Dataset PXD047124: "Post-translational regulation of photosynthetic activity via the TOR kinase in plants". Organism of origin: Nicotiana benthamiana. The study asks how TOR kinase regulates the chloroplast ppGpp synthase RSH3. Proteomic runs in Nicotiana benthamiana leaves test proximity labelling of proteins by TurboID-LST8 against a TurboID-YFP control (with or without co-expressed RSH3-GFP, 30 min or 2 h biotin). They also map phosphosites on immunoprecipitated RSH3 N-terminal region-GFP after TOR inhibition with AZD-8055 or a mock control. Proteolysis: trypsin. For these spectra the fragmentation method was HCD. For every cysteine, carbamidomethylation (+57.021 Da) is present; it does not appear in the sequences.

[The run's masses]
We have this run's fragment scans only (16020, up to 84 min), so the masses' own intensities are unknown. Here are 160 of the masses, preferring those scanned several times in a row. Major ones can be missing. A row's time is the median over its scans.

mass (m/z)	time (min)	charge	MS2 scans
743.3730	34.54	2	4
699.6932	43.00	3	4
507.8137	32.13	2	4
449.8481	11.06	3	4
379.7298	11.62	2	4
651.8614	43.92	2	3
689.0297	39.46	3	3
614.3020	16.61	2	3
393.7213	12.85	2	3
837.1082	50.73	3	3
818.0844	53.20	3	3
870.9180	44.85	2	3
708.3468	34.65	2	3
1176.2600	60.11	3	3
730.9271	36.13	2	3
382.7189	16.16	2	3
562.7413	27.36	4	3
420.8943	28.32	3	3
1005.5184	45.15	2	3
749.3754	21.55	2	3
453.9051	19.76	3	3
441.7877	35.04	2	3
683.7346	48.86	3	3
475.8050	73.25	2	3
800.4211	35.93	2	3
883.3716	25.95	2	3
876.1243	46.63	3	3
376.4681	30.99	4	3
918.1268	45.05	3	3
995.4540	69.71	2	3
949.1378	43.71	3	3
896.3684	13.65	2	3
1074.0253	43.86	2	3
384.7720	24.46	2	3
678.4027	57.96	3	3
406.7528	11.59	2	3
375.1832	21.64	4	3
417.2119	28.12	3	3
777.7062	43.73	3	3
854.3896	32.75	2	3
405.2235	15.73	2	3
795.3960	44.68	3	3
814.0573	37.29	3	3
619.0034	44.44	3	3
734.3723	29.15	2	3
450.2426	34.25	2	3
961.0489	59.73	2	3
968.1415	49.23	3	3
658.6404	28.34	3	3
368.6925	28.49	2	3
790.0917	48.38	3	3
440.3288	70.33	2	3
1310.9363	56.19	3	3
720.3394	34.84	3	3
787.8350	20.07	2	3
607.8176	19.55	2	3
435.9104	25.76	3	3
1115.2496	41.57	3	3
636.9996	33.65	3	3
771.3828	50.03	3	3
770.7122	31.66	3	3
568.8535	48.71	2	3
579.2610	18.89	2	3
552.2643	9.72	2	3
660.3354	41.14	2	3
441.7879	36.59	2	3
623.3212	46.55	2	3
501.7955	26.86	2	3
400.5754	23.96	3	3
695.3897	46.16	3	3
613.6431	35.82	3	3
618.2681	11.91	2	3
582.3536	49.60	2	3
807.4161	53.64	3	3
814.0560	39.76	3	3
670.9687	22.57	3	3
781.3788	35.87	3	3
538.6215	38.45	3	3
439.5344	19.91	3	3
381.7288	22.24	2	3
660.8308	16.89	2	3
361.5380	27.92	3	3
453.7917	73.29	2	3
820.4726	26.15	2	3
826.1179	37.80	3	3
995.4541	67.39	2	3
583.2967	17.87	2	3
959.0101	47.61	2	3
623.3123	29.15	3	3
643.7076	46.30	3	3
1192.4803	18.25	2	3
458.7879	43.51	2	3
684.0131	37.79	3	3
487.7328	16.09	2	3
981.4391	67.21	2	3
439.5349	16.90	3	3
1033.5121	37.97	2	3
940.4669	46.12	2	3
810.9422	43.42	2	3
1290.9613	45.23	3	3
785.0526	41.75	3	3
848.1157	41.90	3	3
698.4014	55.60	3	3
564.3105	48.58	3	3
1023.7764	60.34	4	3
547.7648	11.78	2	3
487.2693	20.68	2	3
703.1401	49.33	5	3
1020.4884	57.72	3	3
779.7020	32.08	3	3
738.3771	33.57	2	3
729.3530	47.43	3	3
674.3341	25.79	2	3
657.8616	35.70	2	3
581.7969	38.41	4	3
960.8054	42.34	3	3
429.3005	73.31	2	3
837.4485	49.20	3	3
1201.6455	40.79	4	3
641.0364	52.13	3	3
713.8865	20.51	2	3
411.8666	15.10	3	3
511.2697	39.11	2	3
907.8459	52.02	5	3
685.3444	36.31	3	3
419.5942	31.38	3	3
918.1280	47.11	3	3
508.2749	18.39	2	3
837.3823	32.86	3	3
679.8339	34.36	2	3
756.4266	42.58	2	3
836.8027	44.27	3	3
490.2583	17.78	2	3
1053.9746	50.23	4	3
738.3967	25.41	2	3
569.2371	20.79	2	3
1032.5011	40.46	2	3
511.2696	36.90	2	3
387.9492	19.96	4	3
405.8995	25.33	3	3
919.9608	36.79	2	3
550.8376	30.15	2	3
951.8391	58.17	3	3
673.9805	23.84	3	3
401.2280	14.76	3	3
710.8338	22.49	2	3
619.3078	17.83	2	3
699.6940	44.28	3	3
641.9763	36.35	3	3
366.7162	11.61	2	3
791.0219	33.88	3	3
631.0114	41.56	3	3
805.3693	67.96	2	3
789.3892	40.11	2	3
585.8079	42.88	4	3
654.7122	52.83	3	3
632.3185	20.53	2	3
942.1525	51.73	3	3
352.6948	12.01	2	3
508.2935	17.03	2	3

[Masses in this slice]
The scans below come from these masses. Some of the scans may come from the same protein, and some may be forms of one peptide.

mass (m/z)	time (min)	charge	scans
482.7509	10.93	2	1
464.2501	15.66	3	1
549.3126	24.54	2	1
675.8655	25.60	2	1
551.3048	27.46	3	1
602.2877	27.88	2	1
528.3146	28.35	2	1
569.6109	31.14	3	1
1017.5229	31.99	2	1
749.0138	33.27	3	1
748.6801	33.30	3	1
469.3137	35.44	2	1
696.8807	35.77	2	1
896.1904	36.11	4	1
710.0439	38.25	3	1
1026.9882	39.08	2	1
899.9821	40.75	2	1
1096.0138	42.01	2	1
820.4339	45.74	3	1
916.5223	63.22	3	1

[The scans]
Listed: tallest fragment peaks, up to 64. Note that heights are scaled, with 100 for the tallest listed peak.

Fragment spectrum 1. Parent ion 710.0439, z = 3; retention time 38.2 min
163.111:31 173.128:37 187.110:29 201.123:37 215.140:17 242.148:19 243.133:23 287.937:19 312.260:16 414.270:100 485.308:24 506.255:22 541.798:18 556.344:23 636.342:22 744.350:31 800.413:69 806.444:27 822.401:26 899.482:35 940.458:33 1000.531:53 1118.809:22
Peak annotations:
- 414.270: y4
- 485.308: y5
- 556.344: y6
- 800.413: y8
- 899.482: y9
- 1000.531: y10
- 636.342: y13++
- 806.444: y16++
- 744.350: b7
- 187.110: a2
- 173.128: TV-CO internal
- 201.123: TV internal
Sequence: VDTNSNLLATVTVDEAAPGLK (fairly high)
From: a variant or close relative of Voltage-dependent anion-selective channel protein (LOC104245035, A0A1U7YI13, Nicotiana sylvestris)

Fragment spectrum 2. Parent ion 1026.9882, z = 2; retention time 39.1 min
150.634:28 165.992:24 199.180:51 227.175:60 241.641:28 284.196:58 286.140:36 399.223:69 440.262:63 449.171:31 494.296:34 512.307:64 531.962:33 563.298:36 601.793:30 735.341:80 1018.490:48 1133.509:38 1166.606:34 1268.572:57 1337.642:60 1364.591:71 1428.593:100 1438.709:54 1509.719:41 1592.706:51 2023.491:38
Peak annotations:
- 563.298: y4
- 735.341: y6
- 1268.572: y11
- 1428.593: y12
- 227.175: b2
- 284.196: b3
- 512.307: b5
- 1364.591: y12-CH4SO
- 1592.706: y14-CH4SO
- 494.296: b5-H2O
- 199.180: a2
- 1018.490: p-NH3++
- 286.140: GLD internal
- 399.223: LGLD internal
Sequence: ILGLDICADTM(ox)VGDQM(ox)IR (fairly high)
From: PDR-type ACB transporter (NbPDR2a, A0A0H5AWB5, Nicotiana benthamiana)

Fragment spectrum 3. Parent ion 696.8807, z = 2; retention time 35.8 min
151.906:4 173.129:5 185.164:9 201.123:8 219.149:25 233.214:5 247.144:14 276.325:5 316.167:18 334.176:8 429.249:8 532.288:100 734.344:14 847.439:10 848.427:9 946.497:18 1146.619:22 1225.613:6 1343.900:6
Peak annotations:
- 532.288: y4
- 734.344: y6
- 847.439: y7
- 946.497: y8
- 1146.619: y10
- 247.144: b2
- 334.176: b3
- 316.167: b3-H2O
- 429.249: b4-H2O
- 219.149: a2
- 173.129: SI-CO internal
- 201.123: SI internal
Sequence: FVSIVLSDPRPY (high)
From: Nematode resistance protein-like HSPRO2 (LOC104212621, A0A1U7UW23, Nicotiana sylvestris)

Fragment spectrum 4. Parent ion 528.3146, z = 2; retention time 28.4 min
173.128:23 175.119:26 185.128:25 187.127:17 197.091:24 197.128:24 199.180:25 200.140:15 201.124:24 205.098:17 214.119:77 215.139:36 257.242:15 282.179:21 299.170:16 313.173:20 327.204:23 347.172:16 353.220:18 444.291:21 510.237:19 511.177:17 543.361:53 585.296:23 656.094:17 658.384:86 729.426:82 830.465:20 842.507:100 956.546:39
Peak annotations:
- 175.119: y1
- 658.384: y6
- 842.507: y8
- 956.546: y9
- 214.119: b2
- 197.091: b2-NH3
- 299.170: NAI internal
Sequence: VNAIGALELR (low) or VNIAGALELR (very low)
These differ by one swap of neighbours.
From: Probable indole-3-acetic acid-amido synthetase GH3.5 isoform X1 (LOC104209986, A0A1U7UWB4, Nicotiana sylvestris), if the peptide is right

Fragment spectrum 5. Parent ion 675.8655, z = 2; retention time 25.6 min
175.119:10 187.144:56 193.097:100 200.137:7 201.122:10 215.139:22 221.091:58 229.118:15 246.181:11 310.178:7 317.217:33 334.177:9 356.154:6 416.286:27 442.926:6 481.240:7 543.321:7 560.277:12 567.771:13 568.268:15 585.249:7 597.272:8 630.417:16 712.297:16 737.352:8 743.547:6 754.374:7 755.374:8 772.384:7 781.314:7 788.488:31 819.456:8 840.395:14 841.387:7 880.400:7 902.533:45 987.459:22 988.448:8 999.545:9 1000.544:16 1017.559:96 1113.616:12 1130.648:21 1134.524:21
Peak annotations:
- 246.181: y2
- 317.217: y3
- 416.286: y4
- 630.417: y6
- 788.488: y8
- 902.533: y9
- 1017.559: y10
- 1130.648: y11
- 221.091: b2
- 334.177: b3
- 999.545: y10-H2O
- 1000.544: y10-NH3
- 1113.616: y11-NH3
- 193.097: a2
- 187.144: TI-CO internal
- 201.122: LD-CO internal
- 215.139: TI internal
- 229.118: LD internal
Sequence: GYLDNGTTIVAVK (high)
From: a variant or close relative of Receptor-like protein kinase FERONIA (LOC104237967, A0A1U7XUC7, Nicotiana sylvestris)

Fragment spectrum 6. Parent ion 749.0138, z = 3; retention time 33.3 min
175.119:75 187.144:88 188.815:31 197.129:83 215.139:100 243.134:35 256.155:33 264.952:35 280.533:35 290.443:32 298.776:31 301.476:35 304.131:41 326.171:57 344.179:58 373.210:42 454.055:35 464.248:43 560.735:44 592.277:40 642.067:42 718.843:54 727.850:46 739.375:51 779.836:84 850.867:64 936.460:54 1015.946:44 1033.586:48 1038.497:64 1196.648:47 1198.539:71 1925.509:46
Peak annotations:
- 175.119: y1
- 1038.497: y8
- 1198.539: y9
- 779.836: y13++
- 850.867: y15++
- 215.139: b2
- 344.179: b3
- 197.129: b2-H2O
- 326.171: b3-H2O
- 187.144: a2
- 243.134: EL internal
Sequence: LTELSAASDSACSAYEHYLR with an M+1 precursor (fairly high)
From: Nematode resistance protein-like HSPRO2 (LOC104212621, A0A1U7UW23, Nicotiana sylvestris)

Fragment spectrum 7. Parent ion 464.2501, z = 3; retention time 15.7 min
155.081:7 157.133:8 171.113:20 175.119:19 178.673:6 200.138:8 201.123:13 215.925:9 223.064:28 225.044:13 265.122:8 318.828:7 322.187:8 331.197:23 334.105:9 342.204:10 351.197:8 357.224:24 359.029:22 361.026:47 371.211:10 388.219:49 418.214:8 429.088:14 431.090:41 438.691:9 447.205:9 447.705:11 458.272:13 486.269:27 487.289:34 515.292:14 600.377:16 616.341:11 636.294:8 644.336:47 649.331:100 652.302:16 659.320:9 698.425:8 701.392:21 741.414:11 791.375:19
Peak annotations:
- 331.197: y3
- 388.219: y4
- 487.289: y5
- 600.377: y6
- 357.224: b3
- 458.272: b4
- 515.292: b5
- 644.336: b6
- 791.375: b7
- 616.341: a6
- 334.105: GEM(ox) internal
Sequence: RVTTGEM(ox)LVGPSK (low) or RVTTGEM(ox)IVGPSK (low)
Mass alone cannot separate the I and L versions.
From: PDR-type ACB transporter (NbPDR2a, A0A0H5AWB5, Nicotiana benthamiana)

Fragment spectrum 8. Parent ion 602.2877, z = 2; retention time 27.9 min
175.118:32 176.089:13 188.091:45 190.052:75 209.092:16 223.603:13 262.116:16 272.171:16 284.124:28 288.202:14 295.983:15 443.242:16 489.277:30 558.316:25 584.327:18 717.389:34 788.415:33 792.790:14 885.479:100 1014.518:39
Peak annotations:
- 175.118: y1
- 288.202: y2
- 489.277: y4
- 717.389: y6
- 885.479: y8
- 443.242: y8++
- 1014.518: y9
- 190.052: b1
- 284.124: PAD internal
Sequence: (ac)-M(ox)EPADLSNLR (high)
From: PDR-type ACB transporter (NbPDR2a, A0A0H5AWB5, Nicotiana benthamiana)

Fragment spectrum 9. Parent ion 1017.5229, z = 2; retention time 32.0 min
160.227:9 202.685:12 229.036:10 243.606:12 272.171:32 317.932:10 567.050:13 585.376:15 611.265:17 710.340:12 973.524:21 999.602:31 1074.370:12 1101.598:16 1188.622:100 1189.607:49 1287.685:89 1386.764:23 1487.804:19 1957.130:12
Peak annotations:
- 272.171: y2
- 585.376: y5
- 973.524: y9
- 1101.598: y10
- 1188.622: y11
- 1287.685: y12
- 1386.764: y13
- 1487.804: y14
Sequence: LSDETTVVSQTSEASLLPR with an M+1 precursor (fairly high)
From: Nematode resistance protein-like HSPRO2 (LOC104212621, A0A1U7UW23, Nicotiana sylvestris)

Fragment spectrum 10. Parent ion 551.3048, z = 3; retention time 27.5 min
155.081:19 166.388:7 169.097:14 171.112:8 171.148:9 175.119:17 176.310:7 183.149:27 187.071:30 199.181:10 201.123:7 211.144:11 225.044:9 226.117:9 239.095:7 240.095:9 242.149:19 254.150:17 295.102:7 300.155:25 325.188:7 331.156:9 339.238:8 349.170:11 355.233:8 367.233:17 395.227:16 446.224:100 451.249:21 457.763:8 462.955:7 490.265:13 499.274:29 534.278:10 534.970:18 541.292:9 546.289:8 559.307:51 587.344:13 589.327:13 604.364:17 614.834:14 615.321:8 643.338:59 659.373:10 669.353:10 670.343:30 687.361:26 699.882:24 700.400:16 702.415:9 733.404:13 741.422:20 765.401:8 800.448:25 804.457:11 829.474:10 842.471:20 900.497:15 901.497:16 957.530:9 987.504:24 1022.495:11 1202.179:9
Peak annotations:
- 604.364: y6
- 741.422: y7
- 842.471: y8
- 614.834: y12++
- 643.338: y13++
- 699.882: y14++
- 499.274: y15+++
- 254.150: b3
- 367.233: b4
- 201.123: y4-NH3++
- 587.344: y6-NH3
- 339.238: a4
Sequence: VGPLGGTDITHVSTAVK (fairly high)
From: Receptor-like protein kinase FERONIA (LOC104237967, A0A1U7XUC7, Nicotiana sylvestris)
Probably mixed in: EGLLQLPSDK/2 at m/z 550.30, with b2 187.071, b3 300.155, y3 349.170, y4 446.224, y5 559.307, y6 687.361, y7 800.448

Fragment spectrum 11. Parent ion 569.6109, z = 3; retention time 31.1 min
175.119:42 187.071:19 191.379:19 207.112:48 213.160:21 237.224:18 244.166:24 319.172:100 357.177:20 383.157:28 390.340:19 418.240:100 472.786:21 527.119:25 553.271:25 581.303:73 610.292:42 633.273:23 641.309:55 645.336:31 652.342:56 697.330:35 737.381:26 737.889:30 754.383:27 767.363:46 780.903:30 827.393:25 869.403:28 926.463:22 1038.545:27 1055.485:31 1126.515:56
Peak annotations:
- 175.119: y1
- 319.172: y3
- 418.240: y4
- 581.303: y5
- 652.342: y6
- 767.363: y7
- 641.309: b5
- 754.383: b6
- 869.403: b7
- 1055.485: b9
- 1126.515: b10
- 187.071: DA internal
Sequence: FEHLNIDADAYVGSR (high)
From: PDR-type ACB transporter (NbPDR2a, A0A0H5AWB5, Nicotiana benthamiana)

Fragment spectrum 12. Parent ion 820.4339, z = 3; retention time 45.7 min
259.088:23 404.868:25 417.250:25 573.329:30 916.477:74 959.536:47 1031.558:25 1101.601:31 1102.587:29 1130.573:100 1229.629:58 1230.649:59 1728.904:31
Peak annotations:
- 417.250: y3
- 573.329: y5
- 916.477: y8
- 1130.573: y10
- 1229.629: y11
- 959.536: b10
- 1101.601: b12
- 1230.649: b13
Sequence: KGILFGSQGAAAEVDVDDLGVLER (fairly high)
From: PDR-type ACB transporter (NbPDR2a, A0A0H5AWB5, Nicotiana benthamiana)

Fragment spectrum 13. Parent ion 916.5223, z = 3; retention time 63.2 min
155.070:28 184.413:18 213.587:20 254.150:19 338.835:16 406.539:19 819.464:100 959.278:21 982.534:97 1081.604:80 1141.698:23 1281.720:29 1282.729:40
Peak annotations:
- 819.464: y7
- 982.534: y8
- 1081.604: y9
- 1281.720: y11
- 254.150: GPV internal
- 1282.729: y11 iso1
Sequence: VILNNFDILAGPVVSLVYPLYASIR with an M+1 precursor (low)
From: HVA22-like protein (LOC104221231, A0A1U7VRN0, Nicotiana sylvestris), if the peptide is right

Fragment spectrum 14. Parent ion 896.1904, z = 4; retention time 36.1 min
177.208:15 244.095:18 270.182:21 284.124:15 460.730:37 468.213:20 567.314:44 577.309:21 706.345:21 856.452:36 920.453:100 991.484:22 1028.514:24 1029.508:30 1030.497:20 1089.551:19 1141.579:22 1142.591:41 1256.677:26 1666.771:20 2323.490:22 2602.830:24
Peak annotations:
- 468.213: y4
- 920.453: y8
- 460.730: y8++
- 991.484: y9
- 1030.497: y18++
- 567.314: b6
- 856.452: y8-CH4SO
- 270.182: GIV internal
- 284.124: DPA internal
Sequence: GLDPALGWNGIVAQQHYGNQQVNQAPQVQSM(ox)SK with an M+2 precursor (very low) or GLDPALGWN(deam)GIVAQQHYGNQQVNQAPQVQSM(ox)SK with an M+1 precursor (very low)
The 1 Da shift has two readings: isotope or deamidation.
From: Protein PLANT CADMIUM RESISTANCE 8 (LOC104227357, A0A1U7WUH1, Nicotiana sylvestris), if the peptide is right

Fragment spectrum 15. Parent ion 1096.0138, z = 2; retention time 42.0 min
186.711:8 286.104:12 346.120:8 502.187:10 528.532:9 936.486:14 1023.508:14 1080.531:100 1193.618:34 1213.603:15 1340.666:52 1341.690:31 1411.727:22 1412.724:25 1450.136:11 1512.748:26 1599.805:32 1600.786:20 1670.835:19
Peak annotations:
- 936.486: y8
- 1023.508: y9
- 1080.531: y10
- 1193.618: y11
- 1340.666: y12
- 1411.727: y13
- 1512.748: y14
- 1599.805: y15
- 1670.835: y16
- 286.104: b3-H2O
- 502.187: b5-H2O
- 1412.724: y13 iso1
Sequence: SSEESASTAFIGSFDLESAVR with an M+1 precursor (fairly high)
From: Vesicle transport protein (LOC104221956, A0A1U7VYH0, Nicotiana sylvestris)

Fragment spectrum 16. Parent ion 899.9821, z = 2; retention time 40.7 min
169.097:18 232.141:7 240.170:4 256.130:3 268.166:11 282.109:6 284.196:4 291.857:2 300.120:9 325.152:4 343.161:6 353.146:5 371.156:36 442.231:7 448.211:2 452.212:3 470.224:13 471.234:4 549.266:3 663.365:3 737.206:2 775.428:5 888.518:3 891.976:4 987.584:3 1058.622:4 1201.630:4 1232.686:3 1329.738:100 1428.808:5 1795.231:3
Peak annotations:
- 232.141: y2
- 448.211: y4
- 549.266: y5
- 775.428: y7
- 888.518: y8
- 987.584: y9
- 1058.622: y10
- 1232.686: y12
- 1329.738: y13
- 1428.808: y14
- 300.120: b3
- 371.156: b4
- 470.224: b5
- 282.109: b3-H2O
- 353.146: b4-H2O
- 452.212: b5-H2O
- 343.161: a4
- 442.231: a5
- 169.097: PA internal
- 256.130: SPA internal
- 268.166: PAV internal
- 284.196: AVL internal
Sequence: DSPAVPSSAVLLLTTDGR (high)
From: G-type lectin S-receptor-like serine/threonine-protein kinase RLK1 (LOC104235376, A0A1U7XCN4, Nicotiana sylvestris)

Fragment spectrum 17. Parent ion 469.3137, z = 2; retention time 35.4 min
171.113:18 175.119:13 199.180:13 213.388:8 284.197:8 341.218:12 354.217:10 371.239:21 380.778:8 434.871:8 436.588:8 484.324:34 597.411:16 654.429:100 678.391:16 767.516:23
Peak annotations:
- 175.119: y1
- 371.239: y3
- 484.324: y4
- 597.411: y5
- 654.429: y6
- 767.516: y7
- 171.113: b2
- 284.197: b3
- 341.218: b4
- 354.217: y3-NH3
Sequence: GLIGILPVR (high)
From: Lon protease homolog 2, peroxisomal (LOC104217140, A0A1U7VC41, Nicotiana sylvestris)

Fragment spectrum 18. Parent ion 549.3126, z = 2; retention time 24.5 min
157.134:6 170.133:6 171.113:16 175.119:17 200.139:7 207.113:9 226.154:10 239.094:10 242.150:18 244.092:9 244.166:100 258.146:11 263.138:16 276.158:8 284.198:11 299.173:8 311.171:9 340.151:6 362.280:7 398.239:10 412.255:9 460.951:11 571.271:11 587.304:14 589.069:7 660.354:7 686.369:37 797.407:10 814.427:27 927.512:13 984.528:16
Peak annotations:
- 244.166: y2
- 587.304: y5
- 686.369: y6
- 814.427: y7
- 927.512: y8
- 984.528: y9
- 171.113: b2
- 284.198: b3
- 412.255: b4
- 226.154: y2-H2O
- 797.407: y7-NH3
- 242.150: LQ internal
- 299.173: GLQ internal
- 398.239: GLQV internal
Sequence: LGLQVEVDPK (high)
From: Ataxin-10 isoform X1 (LOC104245785, A0A1U7YKI5, Nicotiana sylvestris)

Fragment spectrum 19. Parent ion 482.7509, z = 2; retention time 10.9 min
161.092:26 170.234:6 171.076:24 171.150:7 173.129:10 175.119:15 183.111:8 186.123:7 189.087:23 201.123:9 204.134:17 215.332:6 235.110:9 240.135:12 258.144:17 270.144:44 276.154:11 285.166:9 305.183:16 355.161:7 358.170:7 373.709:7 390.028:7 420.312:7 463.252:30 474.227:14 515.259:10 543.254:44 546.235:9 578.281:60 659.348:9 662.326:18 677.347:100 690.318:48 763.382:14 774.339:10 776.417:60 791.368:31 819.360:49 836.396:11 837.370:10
Peak annotations:
- 204.134: y2
- 305.183: y3
- 463.252: y5
- 578.281: y6
- 677.347: y7
- 776.417: y8
- 189.087: b2
- 186.123: y2-H2O
- 171.076: b2-H2O
- 270.144: b3-H2O
- 161.092: a2
- 173.129: TV-CO internal
- 183.111: TV-H2O internal
- 201.123: TV internal
Sequence: STVVDSATGK (high)
From: procollagen-proline 4-dioxygenase (LOC104226470, A0A1U7WRB6, Nicotiana sylvestris)

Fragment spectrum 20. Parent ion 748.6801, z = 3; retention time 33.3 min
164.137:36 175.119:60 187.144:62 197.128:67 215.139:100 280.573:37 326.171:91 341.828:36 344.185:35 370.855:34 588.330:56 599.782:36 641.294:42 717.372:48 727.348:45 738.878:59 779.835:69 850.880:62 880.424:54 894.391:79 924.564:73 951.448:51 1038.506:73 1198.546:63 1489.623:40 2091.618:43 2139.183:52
Peak annotations:
- 175.119: y1
- 588.330: y4
- 717.372: y5
- 880.424: y6
- 1038.506: y8
- 1198.546: y9
- 599.782: y9++
- 779.835: y13++
- 850.880: y15++
- 894.391: y16++
- 215.139: b2
- 344.185: b3
- 197.128: b2-H2O
- 326.171: b3-H2O
- 187.144: a2
Sequence: LTELSAASDSACSAYEHYLR (high)
From: Nematode resistance protein-like HSPRO2 (LOC104212621, A0A1U7UW23, Nicotiana sylvestris)

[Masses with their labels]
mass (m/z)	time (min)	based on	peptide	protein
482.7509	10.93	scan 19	STVVDSATGK	procollagen-proline 4-dioxygenase (A0A1U7WRB6)
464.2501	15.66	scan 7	RVTTGEM(ox)LVGPSK (I or L uncertain)	NbPDR2a
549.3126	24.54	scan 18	LGLQVEVDPK	Ataxin-10 isoform X1 (A0A1U7YKI5)
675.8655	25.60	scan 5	GYLDNGTTIVAVK	a variant or close relative of Receptor-like protein kinase FERONIA (A0A1U7XUC7)
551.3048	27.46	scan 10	VGPLGGTDITHVSTAVK	Receptor-like protein kinase FERONIA (A0A1U7XUC7)
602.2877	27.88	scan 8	(ac)-M(ox)EPADLSNLR	NbPDR2a
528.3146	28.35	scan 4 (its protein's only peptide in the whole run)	VNAIGALELR (uncertain)	Probable indole-3-acetic acid-amido synthetase GH3.5 isoform X1 (A0A1U7UWB4), if the peptide is right (rests on one peptide)
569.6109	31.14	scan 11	FEHLNIDADAYVGSR	NbPDR2a
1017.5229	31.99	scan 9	LSDETTVVSQTSEASLLPR with an M+1 precursor	Nematode resistance protein-like HSPRO2 (A0A1U7UW23)
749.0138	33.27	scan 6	LTELSAASDSACSAYEHYLR with an M+1 precursor	Nematode resistance protein-like HSPRO2 (A0A1U7UW23)
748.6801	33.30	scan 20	LTELSAASDSACSAYEHYLR	Nematode resistance protein-like HSPRO2 (A0A1U7UW23)
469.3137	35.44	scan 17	GLIGILPVR	Lon protease homolog 2, peroxisomal (A0A1U7VC41)
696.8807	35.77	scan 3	FVSIVLSDPRPY	Nematode resistance protein-like HSPRO2 (A0A1U7UW23)
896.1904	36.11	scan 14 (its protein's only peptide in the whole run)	GLDPALGWNGIVAQQHYGNQQVNQAPQVQSM(ox)SK with an M+2 precursor (only a guess)	Protein PLANT CADMIUM RESISTANCE 8 (A0A1U7WUH1), if the peptide is right (rests on one peptide)
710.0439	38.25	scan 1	VDTNSNLLATVTVDEAAPGLK	a variant or close relative of Voltage-dependent anion-selective channel protein (A0A1U7YI13)
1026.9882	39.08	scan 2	ILGLDICADTM(ox)VGDQM(ox)IR	NbPDR2a
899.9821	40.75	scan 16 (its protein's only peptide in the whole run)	DSPAVPSSAVLLLTTDGR	G-type lectin S-receptor-like serine/threonine-protein kinase RLK1 (A0A1U7XCN4) (rests on one peptide)
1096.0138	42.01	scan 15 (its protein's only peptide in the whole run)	SSEESASTAFIGSFDLESAVR with an M+1 precursor	Vesicle transport protein (A0A1U7VYH0) (rests on one peptide)
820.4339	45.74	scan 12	KGILFGSQGAAAEVDVDDLGVLER	NbPDR2a
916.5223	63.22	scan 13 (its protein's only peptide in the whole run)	VILNNFDILAGPVVSLVYPLYASIR with an M+1 precursor (uncertain)	HVA22-like protein (A0A1U7VRN0), if the peptide is right (rests on one peptide)

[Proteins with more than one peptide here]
- Scans 2, 7, 8, 11 and 12: 5 peptides of PDR-type ACB transporter (NbPDR2a, A0A0H5AWB5, Nicotiana benthamiana). These scans cover residues 1-10, 71-94, 134-148, 318-335 and 344-356 of its 1436 residues.
- Scans 3, 6, 9 and 20: 3 peptides of Nematode resistance protein-like HSPRO2 (LOC104212621, A0A1U7UW23, Nicotiana sylvestris). These scans cover residues 38-57, 92-103 and 165-183 of its 478 residues.
- Scans 5 and 10: 2 peptides of Receptor-like protein kinase FERONIA (LOC104237967, A0A1U7XUC7, Nicotiana sylvestris) or of its close relatives.